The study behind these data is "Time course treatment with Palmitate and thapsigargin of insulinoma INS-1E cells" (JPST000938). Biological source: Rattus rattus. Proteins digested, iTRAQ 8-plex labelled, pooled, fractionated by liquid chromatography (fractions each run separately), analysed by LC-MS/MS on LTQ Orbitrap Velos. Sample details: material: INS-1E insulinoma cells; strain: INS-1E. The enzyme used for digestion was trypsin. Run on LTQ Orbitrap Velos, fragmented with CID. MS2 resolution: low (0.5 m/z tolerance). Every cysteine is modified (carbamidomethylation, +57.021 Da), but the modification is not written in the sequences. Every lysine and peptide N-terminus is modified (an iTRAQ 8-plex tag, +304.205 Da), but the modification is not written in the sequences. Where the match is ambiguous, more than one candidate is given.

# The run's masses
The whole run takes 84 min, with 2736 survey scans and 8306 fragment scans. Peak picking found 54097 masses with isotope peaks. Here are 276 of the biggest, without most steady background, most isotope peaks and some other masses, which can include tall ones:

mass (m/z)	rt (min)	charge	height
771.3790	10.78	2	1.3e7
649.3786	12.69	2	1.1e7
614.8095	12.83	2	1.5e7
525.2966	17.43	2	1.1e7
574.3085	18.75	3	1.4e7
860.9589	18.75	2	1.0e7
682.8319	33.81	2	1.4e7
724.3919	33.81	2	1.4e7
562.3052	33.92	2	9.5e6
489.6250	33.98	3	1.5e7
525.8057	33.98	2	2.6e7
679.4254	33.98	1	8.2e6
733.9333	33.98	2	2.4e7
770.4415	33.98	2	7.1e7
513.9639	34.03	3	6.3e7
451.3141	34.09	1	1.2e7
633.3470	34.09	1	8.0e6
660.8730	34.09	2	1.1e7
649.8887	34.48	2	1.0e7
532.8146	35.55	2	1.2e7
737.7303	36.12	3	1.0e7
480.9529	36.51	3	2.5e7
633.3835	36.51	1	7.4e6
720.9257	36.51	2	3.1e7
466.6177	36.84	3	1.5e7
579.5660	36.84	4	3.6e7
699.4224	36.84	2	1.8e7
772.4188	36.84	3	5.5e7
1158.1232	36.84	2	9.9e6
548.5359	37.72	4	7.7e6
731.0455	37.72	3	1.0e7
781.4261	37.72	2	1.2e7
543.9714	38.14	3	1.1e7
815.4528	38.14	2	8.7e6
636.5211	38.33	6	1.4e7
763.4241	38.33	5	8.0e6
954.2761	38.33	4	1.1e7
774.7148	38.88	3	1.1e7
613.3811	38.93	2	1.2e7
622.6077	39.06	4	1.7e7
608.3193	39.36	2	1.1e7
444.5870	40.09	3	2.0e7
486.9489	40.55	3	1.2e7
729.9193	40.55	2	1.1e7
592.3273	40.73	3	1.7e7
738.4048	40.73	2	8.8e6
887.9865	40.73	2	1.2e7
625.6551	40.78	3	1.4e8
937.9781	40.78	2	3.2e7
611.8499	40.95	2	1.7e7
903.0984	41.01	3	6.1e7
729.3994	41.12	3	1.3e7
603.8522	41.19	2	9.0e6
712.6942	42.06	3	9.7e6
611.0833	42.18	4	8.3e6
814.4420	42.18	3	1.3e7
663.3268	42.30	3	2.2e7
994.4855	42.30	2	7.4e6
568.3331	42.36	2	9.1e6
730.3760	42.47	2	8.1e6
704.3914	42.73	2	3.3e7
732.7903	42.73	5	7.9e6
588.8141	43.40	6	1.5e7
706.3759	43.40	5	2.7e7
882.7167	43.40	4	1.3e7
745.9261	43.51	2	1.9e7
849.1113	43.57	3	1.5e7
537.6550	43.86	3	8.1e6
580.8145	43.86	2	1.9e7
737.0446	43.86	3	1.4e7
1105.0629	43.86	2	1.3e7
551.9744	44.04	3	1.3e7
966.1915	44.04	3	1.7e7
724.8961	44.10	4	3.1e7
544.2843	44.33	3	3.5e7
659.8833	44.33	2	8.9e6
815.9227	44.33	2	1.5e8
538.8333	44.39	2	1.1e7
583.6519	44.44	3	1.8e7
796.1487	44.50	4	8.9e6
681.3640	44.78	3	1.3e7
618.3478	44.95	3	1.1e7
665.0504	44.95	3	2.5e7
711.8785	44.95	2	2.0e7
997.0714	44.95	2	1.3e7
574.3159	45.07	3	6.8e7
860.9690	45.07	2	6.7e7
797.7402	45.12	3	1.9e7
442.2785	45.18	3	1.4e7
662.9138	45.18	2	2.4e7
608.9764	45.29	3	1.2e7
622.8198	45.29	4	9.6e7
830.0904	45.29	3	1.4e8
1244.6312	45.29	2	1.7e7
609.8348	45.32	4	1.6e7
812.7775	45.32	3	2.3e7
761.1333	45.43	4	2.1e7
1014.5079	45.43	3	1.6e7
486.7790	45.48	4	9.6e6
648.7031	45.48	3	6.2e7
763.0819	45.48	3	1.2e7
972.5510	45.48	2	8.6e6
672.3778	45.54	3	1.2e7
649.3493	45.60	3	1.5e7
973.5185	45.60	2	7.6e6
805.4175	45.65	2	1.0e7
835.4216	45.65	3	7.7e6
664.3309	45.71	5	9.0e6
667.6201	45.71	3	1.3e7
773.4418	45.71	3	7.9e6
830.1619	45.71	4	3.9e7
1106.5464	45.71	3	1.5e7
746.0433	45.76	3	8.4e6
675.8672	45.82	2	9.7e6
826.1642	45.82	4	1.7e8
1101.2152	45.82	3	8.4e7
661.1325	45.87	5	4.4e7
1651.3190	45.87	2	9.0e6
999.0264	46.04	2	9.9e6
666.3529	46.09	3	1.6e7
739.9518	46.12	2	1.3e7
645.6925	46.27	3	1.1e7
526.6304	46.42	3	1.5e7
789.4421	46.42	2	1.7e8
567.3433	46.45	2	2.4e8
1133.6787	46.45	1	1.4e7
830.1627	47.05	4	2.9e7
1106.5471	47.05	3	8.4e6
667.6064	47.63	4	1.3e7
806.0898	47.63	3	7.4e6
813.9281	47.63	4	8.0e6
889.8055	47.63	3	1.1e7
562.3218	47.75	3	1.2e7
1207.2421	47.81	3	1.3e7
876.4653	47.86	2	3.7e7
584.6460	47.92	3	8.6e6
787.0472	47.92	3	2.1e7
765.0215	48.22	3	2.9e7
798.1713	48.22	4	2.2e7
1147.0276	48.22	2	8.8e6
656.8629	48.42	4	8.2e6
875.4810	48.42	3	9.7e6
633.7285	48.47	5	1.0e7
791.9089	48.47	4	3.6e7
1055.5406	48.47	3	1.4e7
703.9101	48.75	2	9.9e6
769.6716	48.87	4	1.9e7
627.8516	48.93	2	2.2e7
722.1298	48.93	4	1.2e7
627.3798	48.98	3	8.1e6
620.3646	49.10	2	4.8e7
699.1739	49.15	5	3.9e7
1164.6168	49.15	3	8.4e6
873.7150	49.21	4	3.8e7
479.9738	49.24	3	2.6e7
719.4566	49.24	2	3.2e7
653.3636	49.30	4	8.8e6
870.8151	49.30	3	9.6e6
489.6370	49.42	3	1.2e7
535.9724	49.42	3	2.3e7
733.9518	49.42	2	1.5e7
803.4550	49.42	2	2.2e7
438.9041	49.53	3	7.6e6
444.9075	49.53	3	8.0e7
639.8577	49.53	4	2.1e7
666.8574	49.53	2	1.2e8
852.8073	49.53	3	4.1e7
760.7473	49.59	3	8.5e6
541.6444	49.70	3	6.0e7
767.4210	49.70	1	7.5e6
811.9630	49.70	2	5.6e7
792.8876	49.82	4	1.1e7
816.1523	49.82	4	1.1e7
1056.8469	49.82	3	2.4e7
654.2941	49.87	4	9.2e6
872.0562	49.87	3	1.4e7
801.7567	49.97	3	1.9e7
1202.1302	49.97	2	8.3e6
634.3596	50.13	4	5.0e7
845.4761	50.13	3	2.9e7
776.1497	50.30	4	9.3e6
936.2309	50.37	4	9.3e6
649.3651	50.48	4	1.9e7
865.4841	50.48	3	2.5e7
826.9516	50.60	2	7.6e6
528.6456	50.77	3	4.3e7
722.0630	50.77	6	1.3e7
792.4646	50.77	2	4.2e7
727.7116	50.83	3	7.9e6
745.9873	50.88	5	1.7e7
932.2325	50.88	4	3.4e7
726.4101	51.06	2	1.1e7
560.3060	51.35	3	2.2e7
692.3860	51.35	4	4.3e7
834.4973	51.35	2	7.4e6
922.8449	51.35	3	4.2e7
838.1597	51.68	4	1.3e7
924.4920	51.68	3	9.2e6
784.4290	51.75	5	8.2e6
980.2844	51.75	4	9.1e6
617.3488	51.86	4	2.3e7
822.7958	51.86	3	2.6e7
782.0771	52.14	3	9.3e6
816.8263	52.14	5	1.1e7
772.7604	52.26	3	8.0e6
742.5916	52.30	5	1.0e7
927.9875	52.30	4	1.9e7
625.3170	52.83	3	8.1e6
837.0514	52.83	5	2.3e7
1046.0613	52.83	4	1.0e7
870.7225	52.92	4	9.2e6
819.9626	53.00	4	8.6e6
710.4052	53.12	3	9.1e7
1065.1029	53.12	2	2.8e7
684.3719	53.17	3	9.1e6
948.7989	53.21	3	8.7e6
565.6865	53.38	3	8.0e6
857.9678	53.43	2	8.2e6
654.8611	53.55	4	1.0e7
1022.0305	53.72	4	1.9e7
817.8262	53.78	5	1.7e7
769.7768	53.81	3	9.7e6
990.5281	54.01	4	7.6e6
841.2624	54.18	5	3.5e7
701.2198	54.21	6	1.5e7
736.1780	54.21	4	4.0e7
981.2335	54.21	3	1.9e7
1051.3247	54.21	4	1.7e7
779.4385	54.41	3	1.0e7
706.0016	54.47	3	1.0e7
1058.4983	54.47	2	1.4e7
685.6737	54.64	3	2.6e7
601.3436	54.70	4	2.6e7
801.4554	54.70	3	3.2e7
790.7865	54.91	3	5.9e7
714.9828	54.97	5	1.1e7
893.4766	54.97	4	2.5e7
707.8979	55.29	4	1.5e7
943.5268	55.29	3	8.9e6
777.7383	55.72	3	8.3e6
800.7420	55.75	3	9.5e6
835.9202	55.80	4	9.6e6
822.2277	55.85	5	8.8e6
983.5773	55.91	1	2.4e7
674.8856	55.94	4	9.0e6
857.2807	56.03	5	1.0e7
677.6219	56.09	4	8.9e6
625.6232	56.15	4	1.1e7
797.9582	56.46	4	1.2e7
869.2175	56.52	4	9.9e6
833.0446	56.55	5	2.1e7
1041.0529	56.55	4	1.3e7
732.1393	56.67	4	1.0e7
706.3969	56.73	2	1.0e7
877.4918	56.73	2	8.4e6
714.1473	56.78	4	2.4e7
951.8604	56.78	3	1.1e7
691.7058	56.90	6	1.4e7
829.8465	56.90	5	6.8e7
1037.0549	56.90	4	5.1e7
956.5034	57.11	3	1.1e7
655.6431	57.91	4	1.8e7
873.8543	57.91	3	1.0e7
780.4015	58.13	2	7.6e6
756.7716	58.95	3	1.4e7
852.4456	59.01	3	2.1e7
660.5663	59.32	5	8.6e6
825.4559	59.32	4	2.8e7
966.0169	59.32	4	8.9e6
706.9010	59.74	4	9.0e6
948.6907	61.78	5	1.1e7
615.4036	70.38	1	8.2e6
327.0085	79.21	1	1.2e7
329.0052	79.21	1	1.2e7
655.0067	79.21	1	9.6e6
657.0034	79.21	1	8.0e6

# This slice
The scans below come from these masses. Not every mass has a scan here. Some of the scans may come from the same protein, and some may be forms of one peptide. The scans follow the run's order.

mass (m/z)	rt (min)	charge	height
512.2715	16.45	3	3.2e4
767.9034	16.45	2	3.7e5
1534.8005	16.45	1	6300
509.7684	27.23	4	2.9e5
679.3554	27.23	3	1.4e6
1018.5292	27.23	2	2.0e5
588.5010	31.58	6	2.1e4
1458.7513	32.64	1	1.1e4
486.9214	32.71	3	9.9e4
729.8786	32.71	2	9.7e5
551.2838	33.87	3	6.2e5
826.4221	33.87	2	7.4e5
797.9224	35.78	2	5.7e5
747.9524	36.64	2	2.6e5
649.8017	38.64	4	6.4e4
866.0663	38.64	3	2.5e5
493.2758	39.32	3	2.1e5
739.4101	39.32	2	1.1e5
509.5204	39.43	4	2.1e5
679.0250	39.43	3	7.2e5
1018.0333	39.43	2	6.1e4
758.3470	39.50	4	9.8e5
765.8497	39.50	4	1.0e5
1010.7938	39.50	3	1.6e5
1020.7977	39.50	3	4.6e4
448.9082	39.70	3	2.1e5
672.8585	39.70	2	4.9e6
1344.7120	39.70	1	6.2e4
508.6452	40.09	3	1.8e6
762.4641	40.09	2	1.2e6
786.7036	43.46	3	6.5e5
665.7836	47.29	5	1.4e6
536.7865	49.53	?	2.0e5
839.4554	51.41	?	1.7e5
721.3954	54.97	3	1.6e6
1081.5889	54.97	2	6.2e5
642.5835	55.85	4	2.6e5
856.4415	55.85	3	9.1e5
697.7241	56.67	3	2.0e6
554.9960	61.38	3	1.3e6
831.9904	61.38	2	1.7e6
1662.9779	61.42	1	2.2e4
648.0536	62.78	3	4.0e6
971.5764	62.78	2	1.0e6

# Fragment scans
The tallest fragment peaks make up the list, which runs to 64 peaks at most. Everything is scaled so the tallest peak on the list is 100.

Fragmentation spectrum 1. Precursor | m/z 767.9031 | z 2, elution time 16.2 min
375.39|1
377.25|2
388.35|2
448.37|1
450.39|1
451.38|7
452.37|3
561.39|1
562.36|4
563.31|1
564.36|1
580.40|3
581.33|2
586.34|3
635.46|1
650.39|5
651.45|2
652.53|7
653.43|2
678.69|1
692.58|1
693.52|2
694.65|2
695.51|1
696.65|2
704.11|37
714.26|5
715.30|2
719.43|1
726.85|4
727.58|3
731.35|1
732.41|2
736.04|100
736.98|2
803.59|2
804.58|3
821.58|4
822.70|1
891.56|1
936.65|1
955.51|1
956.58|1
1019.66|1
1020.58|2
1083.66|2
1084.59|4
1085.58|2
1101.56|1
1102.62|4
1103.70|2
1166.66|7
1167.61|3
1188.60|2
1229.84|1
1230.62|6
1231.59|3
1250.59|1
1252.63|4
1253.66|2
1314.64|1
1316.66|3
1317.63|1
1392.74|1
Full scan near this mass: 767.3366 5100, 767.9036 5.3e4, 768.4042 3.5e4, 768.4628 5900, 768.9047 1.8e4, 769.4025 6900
Peak annotations:
451.38  y1 +K
580.40  y2 +E
693.52  y3 +I
821.58  y4 +Q
714.26  b3 +M(+15.99)M(+15.99)D
1084.59  b6 +QIE
562.36  y2-18
804.58  y4-17
563.31  y2-18 13C
715.30  b3 13C
822.70  y4 13C
1085.58  b6 13C
Ranked matches:
* M(+15.99)M(+15.99)DQIEK: 90%
Source protein: RAB guanine nucleotide exchange factor 1 (Rabgef1, A0A8I6ABA8, Rattus norvegicus)

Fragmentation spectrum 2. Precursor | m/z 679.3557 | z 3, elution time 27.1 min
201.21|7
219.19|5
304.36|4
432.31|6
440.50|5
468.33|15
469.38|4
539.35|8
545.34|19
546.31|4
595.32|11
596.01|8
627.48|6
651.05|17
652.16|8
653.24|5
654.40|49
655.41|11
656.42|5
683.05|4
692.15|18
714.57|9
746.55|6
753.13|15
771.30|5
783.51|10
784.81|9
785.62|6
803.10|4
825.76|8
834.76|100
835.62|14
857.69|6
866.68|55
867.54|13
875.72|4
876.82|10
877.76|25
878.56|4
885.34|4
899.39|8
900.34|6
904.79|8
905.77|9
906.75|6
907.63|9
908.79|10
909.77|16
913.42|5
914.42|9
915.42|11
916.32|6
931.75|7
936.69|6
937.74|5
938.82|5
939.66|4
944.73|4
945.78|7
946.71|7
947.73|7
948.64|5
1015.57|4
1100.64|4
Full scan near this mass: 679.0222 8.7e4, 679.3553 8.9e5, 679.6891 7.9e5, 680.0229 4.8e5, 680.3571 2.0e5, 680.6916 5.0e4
Peak annotations:
304.36  y2 +ER
432.31  y3 +Q
545.34  y4 +I
627.48  y7^2+ +M(+15.99)KE
692.15  y8^2+ +E
784.81  y10^2+ +AD
468.33  b1 +Y
539.35  b2 +A
654.40  b3 +D
783.51  b4 +E
746.55  b7^2+ +M(+15.99)KE
803.10  b8^2+ +I
866.68  b9^2+ +Q
931.75  b10^2+ +E
469.38  b1 13C
546.31  y4 13C
655.41  b3 13C
Ranked matches:
* YADEM(+15.99)KEIQER: 99%
Source protein: Transcriptional regulator protein Pur-beta (Purb, Q68A21, Rattus norvegicus)

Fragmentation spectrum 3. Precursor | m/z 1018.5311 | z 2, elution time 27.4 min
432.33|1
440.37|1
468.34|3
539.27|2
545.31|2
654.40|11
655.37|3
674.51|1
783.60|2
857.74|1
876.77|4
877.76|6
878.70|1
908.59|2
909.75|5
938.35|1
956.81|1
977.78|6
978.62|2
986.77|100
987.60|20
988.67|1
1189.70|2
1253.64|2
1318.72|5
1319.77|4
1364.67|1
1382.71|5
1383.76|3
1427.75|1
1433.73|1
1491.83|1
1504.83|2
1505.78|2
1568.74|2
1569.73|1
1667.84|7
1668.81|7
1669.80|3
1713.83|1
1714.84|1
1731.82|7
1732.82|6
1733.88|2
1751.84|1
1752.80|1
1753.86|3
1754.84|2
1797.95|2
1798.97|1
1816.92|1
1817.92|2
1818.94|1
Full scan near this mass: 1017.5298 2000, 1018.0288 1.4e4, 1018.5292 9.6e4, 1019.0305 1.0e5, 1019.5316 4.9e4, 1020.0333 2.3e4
Same neutral mass as scan 2, in a different charge state and at about the same time. Recurring here: scan 2's b1, b3, b4 and y4.
Peak annotations:
545.31  y4
1382.71  y8
1568.74  y10 +AD
468.34  b1 +Y
654.40  b3 +AD
783.60  b4 +E
655.37  b3 13C
1383.76  y8 13C
1569.73  y10 13C
Ranked matches:
* YADEM(+15.99)KEIQER: 90%
Source protein: Transcriptional regulator protein Pur-beta (Purb, Q68A21, Rattus norvegicus)

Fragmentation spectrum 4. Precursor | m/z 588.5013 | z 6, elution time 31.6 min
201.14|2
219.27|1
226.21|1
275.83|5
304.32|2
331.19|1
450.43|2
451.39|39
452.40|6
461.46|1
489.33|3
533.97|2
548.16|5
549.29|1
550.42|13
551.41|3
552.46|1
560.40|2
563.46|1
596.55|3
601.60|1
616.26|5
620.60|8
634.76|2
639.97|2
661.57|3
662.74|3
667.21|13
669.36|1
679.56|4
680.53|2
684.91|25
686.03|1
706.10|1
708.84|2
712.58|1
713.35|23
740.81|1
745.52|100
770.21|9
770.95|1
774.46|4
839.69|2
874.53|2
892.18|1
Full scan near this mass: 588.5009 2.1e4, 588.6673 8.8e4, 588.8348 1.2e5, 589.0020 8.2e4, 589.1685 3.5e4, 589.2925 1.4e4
Peak annotations:
451.39  y1 +K
548.16  b3 +AGD
661.57  b4 +L
774.46  b5 +I
620.60  b9^2+
713.35  b11^2+ +GE
550.42  y7-18^2+
452.40  y1 13C
549.29  b3 13C
Ranked matches:
* AGDLITHINGESVLGLVHM(+31.99)DVVELLLK: 30%
* anything else: 70%
Source protein: non-specific serine/threonine protein kinase (Mast3, A0A8I6A5R8, Rattus norvegicus), if the peptide is right

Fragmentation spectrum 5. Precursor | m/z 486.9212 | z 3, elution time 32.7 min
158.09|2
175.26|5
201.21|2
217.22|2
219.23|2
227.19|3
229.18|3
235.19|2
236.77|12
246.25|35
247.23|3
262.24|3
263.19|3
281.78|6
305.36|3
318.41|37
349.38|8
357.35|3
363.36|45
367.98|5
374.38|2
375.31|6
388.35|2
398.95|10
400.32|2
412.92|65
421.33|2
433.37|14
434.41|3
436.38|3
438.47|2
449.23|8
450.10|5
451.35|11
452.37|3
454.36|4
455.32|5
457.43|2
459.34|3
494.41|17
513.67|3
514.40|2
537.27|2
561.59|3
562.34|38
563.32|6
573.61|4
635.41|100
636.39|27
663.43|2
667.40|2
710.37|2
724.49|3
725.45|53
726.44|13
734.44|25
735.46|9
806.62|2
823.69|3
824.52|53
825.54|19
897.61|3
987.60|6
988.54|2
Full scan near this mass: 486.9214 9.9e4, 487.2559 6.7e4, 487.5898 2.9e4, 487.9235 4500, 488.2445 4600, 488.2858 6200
Peak annotations:
175.26  y1 +R
246.25  y2 +A
375.31  y3 +E
236.77  y4^2+ +P
635.41  y5 +Y
318.41  y5^2+
734.44  y6 +V
367.98  y6^2+
897.61  y7 +Y
449.23  y7^2+
433.37  b1 +Q
562.34  b2 +E
725.45  b3 +Y
363.36  b3^2+
824.52  b4 +V
412.92  b4^2+
987.60  b5 +Y
494.41  b5^2+
229.18  y2-17
357.35  y3-18
454.36  y4-18
455.32  y4-17
434.41  b1 13C
563.32  b2 13C
636.39  y5 13C
726.44  b3 13C
735.46  y6 13C
825.54  b4 13C
988.54  b5 13C
Ranked matches:
* QEYVYPEAR: 99%
Source protein: Calcium uniporter protein (Mcu, A6K3V1, Rattus norvegicus)

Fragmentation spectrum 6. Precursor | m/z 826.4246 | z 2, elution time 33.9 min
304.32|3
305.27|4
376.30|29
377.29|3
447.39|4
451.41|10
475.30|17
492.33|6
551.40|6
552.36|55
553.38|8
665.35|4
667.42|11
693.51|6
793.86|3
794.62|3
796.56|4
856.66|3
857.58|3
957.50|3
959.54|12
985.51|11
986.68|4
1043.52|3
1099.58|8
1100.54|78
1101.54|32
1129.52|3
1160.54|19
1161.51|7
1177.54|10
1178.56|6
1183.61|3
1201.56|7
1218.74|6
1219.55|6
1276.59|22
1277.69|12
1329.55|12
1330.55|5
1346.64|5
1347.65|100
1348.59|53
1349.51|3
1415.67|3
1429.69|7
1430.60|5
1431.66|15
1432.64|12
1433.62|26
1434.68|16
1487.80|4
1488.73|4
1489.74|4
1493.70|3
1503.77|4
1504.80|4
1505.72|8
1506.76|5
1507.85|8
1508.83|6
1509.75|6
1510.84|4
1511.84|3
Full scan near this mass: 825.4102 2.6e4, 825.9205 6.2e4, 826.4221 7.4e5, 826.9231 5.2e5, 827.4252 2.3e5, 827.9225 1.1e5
Peak annotations: nothing assigned
Ranked matches: unidentified

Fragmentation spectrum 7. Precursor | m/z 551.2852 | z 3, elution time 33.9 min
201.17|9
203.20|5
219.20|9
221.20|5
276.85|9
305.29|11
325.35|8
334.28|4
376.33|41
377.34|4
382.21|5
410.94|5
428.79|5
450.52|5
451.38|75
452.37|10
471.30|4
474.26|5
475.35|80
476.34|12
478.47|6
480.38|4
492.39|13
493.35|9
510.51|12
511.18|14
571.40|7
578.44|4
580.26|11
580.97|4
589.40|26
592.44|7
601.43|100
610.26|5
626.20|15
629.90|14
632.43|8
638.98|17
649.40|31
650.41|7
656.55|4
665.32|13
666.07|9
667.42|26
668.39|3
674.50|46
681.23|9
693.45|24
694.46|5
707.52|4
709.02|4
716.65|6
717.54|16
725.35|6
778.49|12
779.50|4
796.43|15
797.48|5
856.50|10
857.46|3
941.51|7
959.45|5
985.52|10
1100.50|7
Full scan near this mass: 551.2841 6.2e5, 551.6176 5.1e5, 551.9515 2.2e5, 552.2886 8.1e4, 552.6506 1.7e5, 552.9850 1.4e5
Peak annotations:
451.38  y1 +K
610.26  b3 +M(+15.99)AS
796.43  b5 +GE
649.40  b4-18 or y3-18
667.42  y3 or b4
797.48  b5 13C
Ranked matches:
* M(+15.99)ASGETSSEK as its M+1 isotope: 99%
Source protein: WASH complex subunit 2 (Washc2, Q80X08, Rattus norvegicus)

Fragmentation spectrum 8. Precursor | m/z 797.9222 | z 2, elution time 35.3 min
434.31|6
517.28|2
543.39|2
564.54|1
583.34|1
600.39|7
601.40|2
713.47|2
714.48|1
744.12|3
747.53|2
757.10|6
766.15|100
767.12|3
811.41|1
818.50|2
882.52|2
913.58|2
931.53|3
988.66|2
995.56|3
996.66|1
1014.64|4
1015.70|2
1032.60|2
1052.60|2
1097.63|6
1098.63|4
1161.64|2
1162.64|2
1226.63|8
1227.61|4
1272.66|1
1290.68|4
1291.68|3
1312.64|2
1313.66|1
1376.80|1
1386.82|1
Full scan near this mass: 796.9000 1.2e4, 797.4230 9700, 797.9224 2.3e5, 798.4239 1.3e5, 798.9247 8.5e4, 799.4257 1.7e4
Peak annotations:
543.39  y5
600.39  y6 +G
713.47  y7 +L
913.58  y9 +EA
1014.64  y10 +T
1161.64  y11 +M(+15.99)
434.31  b1 +E
811.41  b4 +M(+15.99)TE
995.56  b6 +AL
1052.60  b7 +G
1290.68  b10-17
601.40  y6 13C
714.48  y7 13C
1015.70  y10 13C
1162.64  y11 13C
1291.68  b10-17 13C
Ranked matches:
* EM(+15.99)TEALGPGTIR: 99%
Source protein: Major vault protein (Mvp, Q62667, Rattus norvegicus)

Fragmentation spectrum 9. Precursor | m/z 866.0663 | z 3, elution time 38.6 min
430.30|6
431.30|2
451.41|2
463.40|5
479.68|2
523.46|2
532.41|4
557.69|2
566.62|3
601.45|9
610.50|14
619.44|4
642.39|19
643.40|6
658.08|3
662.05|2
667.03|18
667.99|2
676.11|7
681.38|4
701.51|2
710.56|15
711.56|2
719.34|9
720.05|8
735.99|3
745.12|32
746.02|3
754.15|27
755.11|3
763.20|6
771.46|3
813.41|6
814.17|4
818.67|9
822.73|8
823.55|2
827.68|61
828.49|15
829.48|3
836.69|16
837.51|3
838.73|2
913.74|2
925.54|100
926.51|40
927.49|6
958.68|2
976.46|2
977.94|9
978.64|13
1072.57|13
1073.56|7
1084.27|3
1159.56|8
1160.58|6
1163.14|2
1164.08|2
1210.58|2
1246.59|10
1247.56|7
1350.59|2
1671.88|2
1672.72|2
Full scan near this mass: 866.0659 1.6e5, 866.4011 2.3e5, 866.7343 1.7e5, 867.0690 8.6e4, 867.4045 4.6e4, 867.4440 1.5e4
Peak annotations:
430.30  y4
642.39  y6 +PD
771.46  y7 +E
828.49  y8 +G
925.54  y9 +P
463.40  y9^2+
1072.57  y10 +F
1159.56  y11 +S
1246.59  y12 +S
681.38  b3 +TCD
976.46  b6 +HSA
532.41  b7^2+ +S
619.44  b9^2+ +SS
1350.59  b10 +L
676.11  b10^2+
719.34  b11^2+ +S
763.20  b12^2+ +S
1671.88  b13 +F
836.69  b13^2+
913.74  b15^2+ +PG
977.94  b16^2+ +E
1084.27  b18^2+ +PD
1163.14  b20^2+ +SA
610.50  b9-18^2+
667.03  b10-18^2+
710.56  b11-18^2+
754.15  b12-18^2+
827.68  b13-18^2+
431.30  y4 13C
643.40  y6 13C
829.48  y8 13C
926.51  y9 13C
1073.56  y10 13C
1160.58  y11 13C
1247.56  y12 13C
1672.72  b13 13C
Ranked matches:
* TCDHSASSSLSSFPGEPDSAPR: 99%
Source protein: Protein Shroom2 (Shroom2, Q7TP36, Rattus norvegicus)

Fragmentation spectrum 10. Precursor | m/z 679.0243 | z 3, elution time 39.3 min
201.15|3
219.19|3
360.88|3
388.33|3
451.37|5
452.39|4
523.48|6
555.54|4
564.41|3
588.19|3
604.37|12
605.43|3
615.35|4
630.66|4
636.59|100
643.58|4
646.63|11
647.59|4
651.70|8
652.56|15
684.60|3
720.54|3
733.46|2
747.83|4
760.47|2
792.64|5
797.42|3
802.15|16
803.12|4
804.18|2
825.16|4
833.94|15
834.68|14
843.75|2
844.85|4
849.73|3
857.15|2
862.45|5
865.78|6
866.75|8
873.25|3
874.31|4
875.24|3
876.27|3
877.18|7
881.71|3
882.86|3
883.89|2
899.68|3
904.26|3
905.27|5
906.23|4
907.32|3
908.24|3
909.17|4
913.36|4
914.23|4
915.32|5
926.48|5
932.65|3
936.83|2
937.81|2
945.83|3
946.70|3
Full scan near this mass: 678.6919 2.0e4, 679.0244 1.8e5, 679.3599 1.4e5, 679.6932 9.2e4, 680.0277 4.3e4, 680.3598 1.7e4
Peak annotations:
720.54  y3 +KLR
797.42  b4
926.48  b5 +E
Ranked matches:
* M(+15.99)TDEEIM(+15.99)EKLR: 90%
Source protein: Serine/threonine-protein kinase PAK 2 (Pak2, Q64303, Rattus norvegicus)

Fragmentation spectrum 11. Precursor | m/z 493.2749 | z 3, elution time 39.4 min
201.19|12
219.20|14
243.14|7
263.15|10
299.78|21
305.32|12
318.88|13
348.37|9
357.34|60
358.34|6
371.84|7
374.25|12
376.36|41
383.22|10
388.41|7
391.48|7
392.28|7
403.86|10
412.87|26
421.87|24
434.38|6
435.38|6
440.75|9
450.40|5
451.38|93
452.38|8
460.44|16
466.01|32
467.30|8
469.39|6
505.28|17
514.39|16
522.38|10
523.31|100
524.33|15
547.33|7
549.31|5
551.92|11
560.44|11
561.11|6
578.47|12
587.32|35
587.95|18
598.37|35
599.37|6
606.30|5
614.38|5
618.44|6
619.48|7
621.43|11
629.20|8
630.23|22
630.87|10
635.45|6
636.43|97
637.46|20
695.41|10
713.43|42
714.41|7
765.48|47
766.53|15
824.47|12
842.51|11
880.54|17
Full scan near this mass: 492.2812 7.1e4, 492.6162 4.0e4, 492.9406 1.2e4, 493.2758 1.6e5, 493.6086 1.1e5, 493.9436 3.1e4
Peak annotations:
451.38  y1 +K
598.37  y2 +M(+15.99)
299.78  y2^2+
713.43  y3 +D
357.34  y3^2+
842.51  y4 +E
421.87  y4^2+
551.92  y6^2+ +FL
376.36  b1 +A
523.31  b2 +F
636.43  b3 +L
765.48  b4 +E
383.22  b4^2+
880.54  b5 +D
440.75  b5^2+
514.39  b6^2+ +M(+15.99)
434.38  y1-17
695.41  y3-18
824.47  y4-18
412.87  y4-18^2+
469.39  y5-18^2+
618.44  b3-18
374.25  b4-18^2+
505.28  b6-18^2+ or b2-18
452.38  y1 13C
524.33  b2 13C
599.37  y2 13C
637.46  b3 13C
714.41  y3 13C
766.53  b4 13C
Ranked matches:
* AFLEDM(+15.99)K: 99%
Source protein: THUMP domain containing 1 (AABR07005588.1, A0ABK0LET2, Rattus norvegicus)

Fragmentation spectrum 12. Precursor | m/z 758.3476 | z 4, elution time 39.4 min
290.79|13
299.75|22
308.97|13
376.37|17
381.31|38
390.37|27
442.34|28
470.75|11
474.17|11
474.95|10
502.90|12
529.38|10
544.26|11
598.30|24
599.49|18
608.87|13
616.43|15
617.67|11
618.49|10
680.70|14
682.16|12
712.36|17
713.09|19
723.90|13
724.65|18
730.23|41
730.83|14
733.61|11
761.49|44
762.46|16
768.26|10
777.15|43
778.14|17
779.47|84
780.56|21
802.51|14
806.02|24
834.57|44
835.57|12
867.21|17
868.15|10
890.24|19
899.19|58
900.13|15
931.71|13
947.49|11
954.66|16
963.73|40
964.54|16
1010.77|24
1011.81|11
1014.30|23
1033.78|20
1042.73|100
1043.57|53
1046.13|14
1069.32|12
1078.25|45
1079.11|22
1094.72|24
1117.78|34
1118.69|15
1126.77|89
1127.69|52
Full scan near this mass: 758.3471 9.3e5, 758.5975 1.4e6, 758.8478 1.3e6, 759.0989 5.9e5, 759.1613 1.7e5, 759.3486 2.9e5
Peak annotations:
712.36  y12^2+
777.15  y13^2+ +E
834.57  y14^2+ +D
899.19  y15^2+ +E
963.73  y16^2+ +E
1014.30  y17^2+ +T
1042.73  y18^2+ +G
1078.25  y19^2+ +A
1126.77  y20^2+ +P
442.34  b1 +H
529.38  b2 +S
616.43  b3 +S
308.97  b3^2+
779.47  b4 +Y
390.37  b4^2+
947.49  b6 +PA
502.90  b7^2+ +G
598.30  b3-18
761.49  b4-18
762.46  b4-18 13C
780.56  b4 13C
Ranked matches:
* HSSYPAGTEEDEGM(+15.99)EEELSPFRGR: 99%
Source protein: Bcl2-associated agonist of cell death (Bad, O35147, Rattus norvegicus)

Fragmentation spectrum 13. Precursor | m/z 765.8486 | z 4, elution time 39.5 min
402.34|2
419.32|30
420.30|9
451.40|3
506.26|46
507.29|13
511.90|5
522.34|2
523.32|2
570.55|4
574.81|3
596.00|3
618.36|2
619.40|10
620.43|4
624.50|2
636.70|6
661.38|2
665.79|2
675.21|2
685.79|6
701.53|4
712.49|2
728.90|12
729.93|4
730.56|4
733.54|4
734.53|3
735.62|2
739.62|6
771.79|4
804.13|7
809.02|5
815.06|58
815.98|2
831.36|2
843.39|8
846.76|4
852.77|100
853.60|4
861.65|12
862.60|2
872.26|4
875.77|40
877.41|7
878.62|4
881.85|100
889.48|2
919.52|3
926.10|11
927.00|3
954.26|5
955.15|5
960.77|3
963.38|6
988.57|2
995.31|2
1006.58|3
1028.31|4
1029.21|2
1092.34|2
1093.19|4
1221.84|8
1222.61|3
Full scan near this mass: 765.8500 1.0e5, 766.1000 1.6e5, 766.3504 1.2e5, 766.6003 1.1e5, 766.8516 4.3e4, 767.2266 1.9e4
Peak annotations:
419.32  y3 +PFR
506.26  y4 +S
619.40  y5 +L
877.41  y7 +EE
1006.58  y8 +E
861.65  b13^2+
926.10  b14^2+ +E
728.90  b17^3+ +GM(+15.99)E
1221.84  b19^2+ +EE
815.06  b19^3+
881.85  b21^3+ +LS
988.57  y8-18
852.77  b20^3+ or b13-18^2+
420.30  y3 13C
507.29  y4 13C
620.43  y5 13C
Ranked matches:
* SRHSSYPAGTEEDEGM(+15.99)EEELSPFR: 99%
Source protein: Bcl2-associated agonist of cell death (Bad, O35147, Rattus norvegicus)

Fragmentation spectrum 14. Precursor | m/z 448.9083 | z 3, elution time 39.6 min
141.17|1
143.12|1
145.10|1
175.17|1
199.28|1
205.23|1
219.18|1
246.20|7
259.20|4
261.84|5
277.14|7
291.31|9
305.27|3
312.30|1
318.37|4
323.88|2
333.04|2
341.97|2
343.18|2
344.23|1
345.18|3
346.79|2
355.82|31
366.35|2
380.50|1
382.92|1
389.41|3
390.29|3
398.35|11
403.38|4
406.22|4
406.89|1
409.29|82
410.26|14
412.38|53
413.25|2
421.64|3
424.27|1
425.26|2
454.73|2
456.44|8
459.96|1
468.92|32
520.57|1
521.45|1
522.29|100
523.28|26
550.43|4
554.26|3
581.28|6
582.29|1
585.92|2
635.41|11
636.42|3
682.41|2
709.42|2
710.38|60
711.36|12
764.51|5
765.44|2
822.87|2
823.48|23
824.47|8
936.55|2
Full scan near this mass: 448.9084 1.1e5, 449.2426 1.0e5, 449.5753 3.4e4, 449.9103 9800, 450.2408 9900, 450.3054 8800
Peak annotations:
246.20  y2 +AR
409.29  y3 +Y
522.29  y4 +I
261.84  y4^2+
635.41  y5 +L
318.37  y5^2+
764.51  y6 +E
456.44  y7^2+ +M(+15.99)
581.28  b2 +EM(+15.99)
291.31  b2^2+
710.38  b3 +E
355.82  b3^2+
823.48  b4 +L
412.38  b4^2+
936.55  b5 +I
468.92  b5^2+
550.43  b6^2+ +Y
403.38  b4-18^2+
406.22  a1
410.26  y3 13C
523.28  y4 13C
582.29  b2 13C
636.42  y5 13C
711.36  b3 13C
765.44  y6 13C
824.47  b4 13C
Ranked matches:
* EM(+15.99)ELIYAR: 99%
Source protein: Major vault protein (Mvp, Q62667, Rattus norvegicus)

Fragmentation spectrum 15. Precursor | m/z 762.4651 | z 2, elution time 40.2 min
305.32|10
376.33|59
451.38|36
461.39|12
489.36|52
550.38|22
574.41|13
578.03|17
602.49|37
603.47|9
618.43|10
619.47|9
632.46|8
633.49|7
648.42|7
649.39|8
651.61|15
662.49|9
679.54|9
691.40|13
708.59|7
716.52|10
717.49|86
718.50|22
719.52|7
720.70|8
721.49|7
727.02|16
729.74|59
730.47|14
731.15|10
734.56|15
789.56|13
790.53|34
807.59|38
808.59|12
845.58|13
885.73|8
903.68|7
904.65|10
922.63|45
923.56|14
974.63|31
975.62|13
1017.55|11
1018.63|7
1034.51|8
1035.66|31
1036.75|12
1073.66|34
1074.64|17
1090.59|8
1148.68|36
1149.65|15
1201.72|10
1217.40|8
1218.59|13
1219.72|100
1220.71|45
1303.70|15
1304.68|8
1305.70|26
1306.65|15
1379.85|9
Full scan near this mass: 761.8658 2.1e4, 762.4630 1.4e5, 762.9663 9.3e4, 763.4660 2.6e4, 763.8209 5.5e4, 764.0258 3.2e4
Peak annotations:
451.38  y1 +K
550.38  y2 +V
679.54  y3 +E
807.59  y4 +Q
922.63  y5 +D
1035.66  y6 +I
1148.68  y7 +L
376.33  b1 +A
489.36  b2 +L
602.49  b3 +I
717.49  b4 +D
845.58  b5 +Q
974.63  b6 +E
1073.66  b7 +V
662.49  y3-17
789.56  y4-18
790.53  y4-17
904.65  y5-18
461.39  a2
574.41  a3
603.47  b3 13C
718.50  b4 13C
808.59  y4 13C
923.56  y5 13C
975.62  b6 13C
1036.75  y6 13C
1074.64  b7 13C
1149.65  y7 13C
Ranked matches:
* ALIDQEVK: 99%
Source protein: Acyl-protein thioesterase 1 (Lypla1, P70470, Rattus norvegicus)

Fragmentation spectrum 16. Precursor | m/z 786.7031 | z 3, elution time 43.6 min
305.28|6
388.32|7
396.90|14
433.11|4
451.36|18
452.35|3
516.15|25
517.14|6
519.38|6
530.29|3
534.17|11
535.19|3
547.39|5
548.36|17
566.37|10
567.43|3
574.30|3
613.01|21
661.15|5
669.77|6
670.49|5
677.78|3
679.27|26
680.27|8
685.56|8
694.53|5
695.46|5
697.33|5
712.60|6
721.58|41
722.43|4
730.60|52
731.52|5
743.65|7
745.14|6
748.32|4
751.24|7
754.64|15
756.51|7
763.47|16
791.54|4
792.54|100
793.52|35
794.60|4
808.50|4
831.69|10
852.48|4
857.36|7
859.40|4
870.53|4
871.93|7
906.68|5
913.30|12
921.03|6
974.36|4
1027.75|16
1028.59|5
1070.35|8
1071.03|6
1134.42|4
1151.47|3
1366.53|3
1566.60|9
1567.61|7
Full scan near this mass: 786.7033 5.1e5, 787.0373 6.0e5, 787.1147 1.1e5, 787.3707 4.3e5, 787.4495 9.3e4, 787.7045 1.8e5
Peak annotations: nothing assigned
Ranked matches: unknown

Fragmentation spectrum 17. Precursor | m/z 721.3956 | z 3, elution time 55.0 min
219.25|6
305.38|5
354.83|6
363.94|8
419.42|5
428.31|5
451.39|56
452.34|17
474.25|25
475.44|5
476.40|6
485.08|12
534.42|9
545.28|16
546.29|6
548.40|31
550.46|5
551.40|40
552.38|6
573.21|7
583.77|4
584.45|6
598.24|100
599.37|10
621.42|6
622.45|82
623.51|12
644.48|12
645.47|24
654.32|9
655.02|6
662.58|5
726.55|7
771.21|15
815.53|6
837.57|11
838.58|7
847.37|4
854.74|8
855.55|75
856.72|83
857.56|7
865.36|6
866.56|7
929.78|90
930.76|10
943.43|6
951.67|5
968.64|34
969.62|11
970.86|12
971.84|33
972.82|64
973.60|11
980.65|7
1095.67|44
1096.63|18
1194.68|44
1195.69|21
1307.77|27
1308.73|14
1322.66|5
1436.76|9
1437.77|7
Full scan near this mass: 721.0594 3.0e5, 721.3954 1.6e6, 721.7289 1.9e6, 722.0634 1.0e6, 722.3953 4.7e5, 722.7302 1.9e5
Peak annotations:
451.39  y1 +K
726.55  y3 +QM(+15.99)
363.94  y3^2+
855.55  y4 +E
428.31  y4^2+
968.64  y5 +I
485.08  y5^2+
534.42  y6^2+ +V
771.21  y10^2+
551.40  b2 +FV
622.45  b3 +A
866.56  b5 +PF
980.65  b6 +N
1095.67  b7 +D
548.40  b7^2+
1194.68  b8 +V
1307.77  b9 +I
654.32  b9^2+
1436.76  b10 +E
856.72  b12^2+ +QM(+15.99)
837.57  y4-18
645.47  b9-18^2+
598.24  b8^2+ or y2
552.38  b2 13C
623.51  b3 13C
969.62  y5 13C
1096.63  b7 13C
1195.69  b8 13C
1308.73  b9 13C
1437.77  b10 13C
Ranked matches:
* FVAPFNDVIEQM(+15.99)K: 99%
Source protein: BRCA1-associated protein (Brap, A6J1D1, Rattus norvegicus)

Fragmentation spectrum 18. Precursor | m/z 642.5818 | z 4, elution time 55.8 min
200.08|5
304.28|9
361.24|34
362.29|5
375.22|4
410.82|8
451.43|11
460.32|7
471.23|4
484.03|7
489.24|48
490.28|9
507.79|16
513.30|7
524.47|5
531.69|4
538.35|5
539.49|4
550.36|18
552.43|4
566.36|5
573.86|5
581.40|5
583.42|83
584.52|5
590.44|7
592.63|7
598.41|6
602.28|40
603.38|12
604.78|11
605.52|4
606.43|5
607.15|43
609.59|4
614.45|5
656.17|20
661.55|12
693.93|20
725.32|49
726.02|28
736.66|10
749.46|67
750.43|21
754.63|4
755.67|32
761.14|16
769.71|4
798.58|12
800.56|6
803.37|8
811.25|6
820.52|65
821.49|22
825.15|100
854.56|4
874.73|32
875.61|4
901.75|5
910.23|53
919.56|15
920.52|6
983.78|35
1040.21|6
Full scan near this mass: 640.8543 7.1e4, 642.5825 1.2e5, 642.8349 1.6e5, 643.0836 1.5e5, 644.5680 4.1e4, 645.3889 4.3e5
Peak annotations:
304.28  y2 +ER
361.24  y3 +G
489.24  y4 +Q
602.28  y5 +L
749.46  y6 +F
375.22  y6^2+
820.52  y7 +A
410.82  y7^2+
919.56  y8 +V
460.32  y8^2+
524.47  y9^2+ +Q
604.78  b7^2+
661.55  b8^2+ +L
725.32  b9^2+ +Q
761.14  b10^2+ +A
825.15  b11^2+ +Q
874.73  b12^2+ +V
910.23  b13^2+ +A
983.78  b14^2+ +F
1040.21  b15^2+ +L
471.23  y4-18
362.29  y3 13C
490.28  y4 13C
603.38  y5 13C
750.43  y6 13C
821.49  y7 13C
920.52  y8 13C
Ranked matches:
* W(+31.99)EAERAELQAQVAFLQGER: 85%
* anything else: 15%
Source protein: Striatin 4 (Strn4, A0A8I6AK86, Rattus norvegicus)

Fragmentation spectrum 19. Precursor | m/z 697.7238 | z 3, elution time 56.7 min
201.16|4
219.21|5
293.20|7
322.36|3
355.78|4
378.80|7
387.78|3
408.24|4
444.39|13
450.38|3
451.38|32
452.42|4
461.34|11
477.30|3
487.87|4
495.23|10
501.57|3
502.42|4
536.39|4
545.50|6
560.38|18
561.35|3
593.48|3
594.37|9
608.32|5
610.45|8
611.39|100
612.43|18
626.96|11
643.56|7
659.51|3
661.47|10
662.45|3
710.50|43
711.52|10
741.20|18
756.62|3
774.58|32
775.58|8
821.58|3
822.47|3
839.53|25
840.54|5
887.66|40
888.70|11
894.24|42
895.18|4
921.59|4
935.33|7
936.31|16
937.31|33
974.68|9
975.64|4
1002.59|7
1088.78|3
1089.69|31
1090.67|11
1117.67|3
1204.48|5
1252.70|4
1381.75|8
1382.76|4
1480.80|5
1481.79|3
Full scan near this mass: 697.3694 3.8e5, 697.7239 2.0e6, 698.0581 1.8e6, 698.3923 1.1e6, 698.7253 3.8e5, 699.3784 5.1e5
Peak annotations:
451.38  y1 +K
611.39  y2 +C
710.50  y3 +V
355.78  y3^2+
839.53  y4 +E
1002.59  y5 +Y
1117.67  y6 +D
659.51  y8^2+ +LS
461.34  b2 +GV
560.38  b3 +V
661.47  b4 +T
774.58  b5 +L
887.66  b6 +L
444.39  b6^2+
974.68  b7 +S
487.87  b7^2+
1089.69  b8 +D
545.50  b8^2+
1252.70  b9 +Y
626.96  b9^2+
1381.75  b10 +E
1480.80  b11 +V
741.20  b11^2+
593.48  y2-18
822.47  y4-17
643.56  b4-18
756.62  b5-18
536.39  b8-18^2+
594.37  y2-17 or y7-17^2+
452.42  y1 13C
561.35  b3 13C
612.43  y2 13C
662.45  b4 13C
711.52  y3 13C
775.58  b5 13C
840.54  y4 13C
888.70  b6 13C
975.64  b7 13C
1090.67  b8 13C
1382.76  b10 13C
1481.79  b11 13C
Ranked matches:
* GVVTLLSDYEVCK: 99%
Source protein: Ribosome assembly factor mrt4 (Mrto4, A6ITL7, Rattus norvegicus)

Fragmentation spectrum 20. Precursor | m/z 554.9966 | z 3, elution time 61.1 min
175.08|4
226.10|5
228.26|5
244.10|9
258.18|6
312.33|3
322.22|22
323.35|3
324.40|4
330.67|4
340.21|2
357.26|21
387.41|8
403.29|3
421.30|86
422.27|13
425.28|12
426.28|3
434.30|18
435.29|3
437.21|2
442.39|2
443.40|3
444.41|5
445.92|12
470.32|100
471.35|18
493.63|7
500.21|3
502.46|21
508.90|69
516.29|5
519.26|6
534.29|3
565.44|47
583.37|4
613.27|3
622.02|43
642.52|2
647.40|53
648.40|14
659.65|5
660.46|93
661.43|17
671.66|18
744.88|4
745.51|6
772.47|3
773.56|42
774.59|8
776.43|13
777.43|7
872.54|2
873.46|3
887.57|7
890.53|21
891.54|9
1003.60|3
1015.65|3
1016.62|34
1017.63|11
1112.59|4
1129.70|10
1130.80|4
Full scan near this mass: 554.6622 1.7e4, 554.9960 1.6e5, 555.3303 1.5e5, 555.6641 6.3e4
Peak annotations:
175.08  y1 +R
322.22  y2 +M(+15.99)
421.30  y3 +V
534.29  y4 +L
647.40  y5 +I
324.40  y5^2+
776.43  y6 +E
890.53  y7 +N
445.92  y7^2+
1003.60  y8 +I
502.46  y8^2+
434.30  b1 +E
660.46  b3 +LI
773.56  b4 +I
887.57  b5 +N
444.41  b5^2+
1016.62  b6 +E
508.90  b6^2+
1129.70  b7 +I
565.44  b7^2+
622.02  b8^2+ +L
671.66  b9^2+ +V
744.88  b10^2+ +M(+15.99)
403.29  y3-18
516.29  y4-18
872.54  y7-18
873.46  y7-17
642.52  b3-18
422.27  y3 13C
648.40  y5 13C
661.43  b3 13C
774.59  b4 13C
777.43  y6 13C
891.54  y7 13C
1017.63  b6 13C
1130.80  b7 13C
Ranked matches:
* ELIINEILVM(+15.99)R: 99%
Source protein: Serine/threonine-protein kinase PAK 3 (Pak3, Q62829, Rattus norvegicus) (or a close relative)

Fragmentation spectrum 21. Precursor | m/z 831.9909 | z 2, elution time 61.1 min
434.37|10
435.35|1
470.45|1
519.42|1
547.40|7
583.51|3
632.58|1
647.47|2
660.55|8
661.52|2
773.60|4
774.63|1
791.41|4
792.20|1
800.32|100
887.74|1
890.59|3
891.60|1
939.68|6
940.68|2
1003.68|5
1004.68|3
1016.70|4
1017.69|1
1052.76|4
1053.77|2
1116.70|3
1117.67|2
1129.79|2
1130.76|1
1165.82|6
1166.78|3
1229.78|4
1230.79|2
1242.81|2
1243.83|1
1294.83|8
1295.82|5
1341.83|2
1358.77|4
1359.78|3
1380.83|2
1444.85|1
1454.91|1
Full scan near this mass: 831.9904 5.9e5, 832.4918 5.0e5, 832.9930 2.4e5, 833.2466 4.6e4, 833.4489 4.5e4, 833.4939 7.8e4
Same neutral mass as scan 20, in a different charge state and at about the same time. Recurring here: that scan's b1, b3, b4, b6, b7, y7 and y8.
Peak annotations:
890.59  y7
1003.68  y8 +I
1116.70  y9 +I
1229.78  y10 +L
434.37  b1 +E
547.40  b2 +L
660.55  b3 +I
773.60  b4 +I
1016.70  b6 +NE
1129.79  b7 +I
1242.81  b8 +L
519.42  a2
435.35  b1 13C
661.52  b3 13C
774.63  b4 13C
891.60  y7 13C
1004.68  y8 13C
1017.69  b6 13C
1117.67  y9 13C
1130.76  b7 13C
1230.79  y10 13C
1243.83  b8 13C
Ranked matches:
* ELIINEILVM(+15.99)R: 99%
Source protein: Serine/threonine-protein kinase PAK 3 (Pak3, Q62829, Rattus norvegicus) (or a close relative)

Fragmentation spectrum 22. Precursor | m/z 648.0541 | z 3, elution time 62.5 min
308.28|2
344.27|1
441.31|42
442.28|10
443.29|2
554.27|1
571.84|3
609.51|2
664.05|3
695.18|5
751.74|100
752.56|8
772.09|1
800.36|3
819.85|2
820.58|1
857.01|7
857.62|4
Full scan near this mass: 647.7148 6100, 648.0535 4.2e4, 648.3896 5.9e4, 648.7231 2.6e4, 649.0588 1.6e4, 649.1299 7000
Peak annotations:
344.27  y3 +PID
441.31  y4 +P
308.28  b2^2+ +YF
695.18  b6^2+
751.74  b7^2+ +L
800.36  b8^2+ +P
442.28  y4 13C
Ranked matches:
* YFIDKLLPPID: 90%
Source protein: Acyl-protein thioesterase 1 (Lypla1, P70470, Rattus norvegicus)

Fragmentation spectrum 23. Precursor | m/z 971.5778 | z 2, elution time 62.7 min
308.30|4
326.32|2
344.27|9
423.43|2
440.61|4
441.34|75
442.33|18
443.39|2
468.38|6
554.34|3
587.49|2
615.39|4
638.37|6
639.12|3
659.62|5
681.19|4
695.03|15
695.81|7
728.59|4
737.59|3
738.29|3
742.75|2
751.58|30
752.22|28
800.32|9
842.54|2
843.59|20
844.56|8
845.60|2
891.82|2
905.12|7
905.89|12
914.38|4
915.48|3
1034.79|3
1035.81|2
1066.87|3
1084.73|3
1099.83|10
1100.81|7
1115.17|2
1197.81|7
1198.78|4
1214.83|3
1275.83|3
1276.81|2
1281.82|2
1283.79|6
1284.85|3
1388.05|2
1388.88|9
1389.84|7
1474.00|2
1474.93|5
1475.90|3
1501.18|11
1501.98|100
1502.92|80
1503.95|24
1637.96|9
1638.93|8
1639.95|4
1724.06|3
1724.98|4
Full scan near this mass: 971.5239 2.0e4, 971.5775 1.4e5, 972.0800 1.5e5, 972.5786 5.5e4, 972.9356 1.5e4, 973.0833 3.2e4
Same neutral mass as scan 22, in a different charge state and at about the same time. Recurring here: that scan's b6^2+, b7^2+, b8^2+, y3 and y4.
Peak annotations:
344.27  y3 +PID
441.34  y4 +P
554.34  y5 +L
1099.83  y7 +KL
1214.83  y8 +D
1474.93  y10 +FI
468.38  b1 +Y
615.39  b2 +F
728.59  b3 +I
843.59  b4 +D
1275.83  b5 +K
1388.88  b6 +L
695.03  b6^2+
1501.98  b7 +L
751.58  b7^2+
800.32  b8^2+ +P
326.32  y3-18
1197.81  y8-17
587.49  a2
1474.00  a7
442.33  y4 13C
844.56  b4 13C
1100.81  y7 13C
1198.78  y8-17 13C
1276.81  b5 13C
1389.84  b6 13C
1475.90  y10 13C
1502.92  b7 13C
Ranked matches:
* YFIDKLLPPID: 99%
Source protein: Acyl-protein thioesterase 1 (Lypla1, P70470, Rattus norvegicus)

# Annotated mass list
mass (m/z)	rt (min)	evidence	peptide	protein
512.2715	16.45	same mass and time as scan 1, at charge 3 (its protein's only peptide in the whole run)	M(+15.99)M(+15.99)DQIEK	Rabgef1 (rests on one peptide)
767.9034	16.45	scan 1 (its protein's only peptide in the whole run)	M(+15.99)M(+15.99)DQIEK	Rabgef1 (rests on one peptide)
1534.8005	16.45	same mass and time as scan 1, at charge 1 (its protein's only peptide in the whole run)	M(+15.99)M(+15.99)DQIEK	Rabgef1 (rests on one peptide)
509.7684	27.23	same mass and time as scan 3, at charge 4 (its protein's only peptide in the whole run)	YADEM(+15.99)KEIQER	Purb (rests on one peptide)
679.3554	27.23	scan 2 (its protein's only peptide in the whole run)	YADEM(+15.99)KEIQER	Purb (rests on one peptide)
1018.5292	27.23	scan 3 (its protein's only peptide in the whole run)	YADEM(+15.99)KEIQER	Purb (rests on one peptide)
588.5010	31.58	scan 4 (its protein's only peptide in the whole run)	AGDLITHINGESVLGLVHM(+31.99)DVVELLLK (only a guess)	Mast3, if the peptide is right (rests on one peptide)
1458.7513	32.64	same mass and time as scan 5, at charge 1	QEYVYPEAR	Mcu
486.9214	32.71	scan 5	QEYVYPEAR	Mcu
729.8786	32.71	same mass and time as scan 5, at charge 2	QEYVYPEAR	Mcu
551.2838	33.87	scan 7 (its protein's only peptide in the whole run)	M(+15.99)ASGETSSEK as its M+1 isotope	Washc2 (rests on one peptide)
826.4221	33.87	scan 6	unknown	-
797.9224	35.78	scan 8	EM(+15.99)TEALGPGTIR	Mvp
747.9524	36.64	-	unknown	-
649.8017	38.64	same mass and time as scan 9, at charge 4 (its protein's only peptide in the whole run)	TCDHSASSSLSSFPGEPDSAPR	Shroom2 (rests on one peptide)
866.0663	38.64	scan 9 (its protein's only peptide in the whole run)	TCDHSASSSLSSFPGEPDSAPR	Shroom2 (rests on one peptide)
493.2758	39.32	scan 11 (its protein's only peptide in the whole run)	AFLEDM(+15.99)K	THUMP domain containing 1 (A0ABK0LET2) (rests on one peptide)
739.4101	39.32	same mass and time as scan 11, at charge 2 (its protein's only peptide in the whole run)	AFLEDM(+15.99)K	THUMP domain containing 1 (A0ABK0LET2) (rests on one peptide)
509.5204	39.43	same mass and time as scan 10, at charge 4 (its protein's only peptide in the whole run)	M(+15.99)TDEEIM(+15.99)EKLR	Pak2 (rests on one peptide)
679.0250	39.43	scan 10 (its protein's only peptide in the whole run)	M(+15.99)TDEEIM(+15.99)EKLR	Pak2 (rests on one peptide)
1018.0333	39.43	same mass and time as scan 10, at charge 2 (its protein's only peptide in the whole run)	M(+15.99)TDEEIM(+15.99)EKLR	Pak2 (rests on one peptide)
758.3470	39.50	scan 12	HSSYPAGTEEDEGM(+15.99)EEELSPFRGR	Bad
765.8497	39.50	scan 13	SRHSSYPAGTEEDEGM(+15.99)EEELSPFR	Bad
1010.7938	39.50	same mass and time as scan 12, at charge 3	HSSYPAGTEEDEGM(+15.99)EEELSPFRGR	Bad
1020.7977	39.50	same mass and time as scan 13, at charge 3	SRHSSYPAGTEEDEGM(+15.99)EEELSPFR	Bad
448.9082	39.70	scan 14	EM(+15.99)ELIYAR	Mvp
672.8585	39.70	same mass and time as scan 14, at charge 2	EM(+15.99)ELIYAR	Mvp
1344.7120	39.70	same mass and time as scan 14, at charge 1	EM(+15.99)ELIYAR	Mvp
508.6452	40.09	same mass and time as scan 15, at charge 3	ALIDQEVK	Lypla1
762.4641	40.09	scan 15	ALIDQEVK	Lypla1
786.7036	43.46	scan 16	unknown	-
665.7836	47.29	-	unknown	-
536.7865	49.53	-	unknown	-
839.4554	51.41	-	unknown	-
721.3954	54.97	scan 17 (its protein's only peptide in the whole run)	FVAPFNDVIEQM(+15.99)K	Brap (rests on one peptide)
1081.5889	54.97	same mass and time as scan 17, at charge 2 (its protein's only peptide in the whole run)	FVAPFNDVIEQM(+15.99)K	Brap (rests on one peptide)
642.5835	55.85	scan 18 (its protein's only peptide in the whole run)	W(+31.99)EAERAELQAQVAFLQGER	Strn4 (rests on one peptide)
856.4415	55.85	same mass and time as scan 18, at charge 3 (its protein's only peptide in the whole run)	W(+31.99)EAERAELQAQVAFLQGER	Strn4 (rests on one peptide)
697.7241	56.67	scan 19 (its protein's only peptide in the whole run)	GVVTLLSDYEVCK	Mrto4 (rests on one peptide)
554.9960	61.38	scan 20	ELIINEILVM(+15.99)R	Pak3 (or a close relative)
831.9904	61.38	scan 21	ELIINEILVM(+15.99)R	Pak3 (or a close relative)
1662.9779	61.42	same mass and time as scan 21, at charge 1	ELIINEILVM(+15.99)R	Pak3 (or a close relative)
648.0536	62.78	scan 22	YFIDKLLPPID	Lypla1
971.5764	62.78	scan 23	YFIDKLLPPID	Lypla1

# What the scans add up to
- Scans 8 and 14: 2 peptides of Major vault protein (Mvp, Q62667, Rattus norvegicus). These scans cover residues 767-774 and 797-808 of its 861 residues.
- Scans 12 and 13: 2 peptides of Bcl2-associated agonist of cell death (Bad, O35147, Rattus norvegicus). These scans cover residues 109-134 of its 205 residues.
- Scans 15, 22 and 23: 2 peptides of Acyl-protein thioesterase 1 (Lypla1, P70470, Rattus norvegicus). These scans cover residues 98-105 and 220-230 of its 230 residues.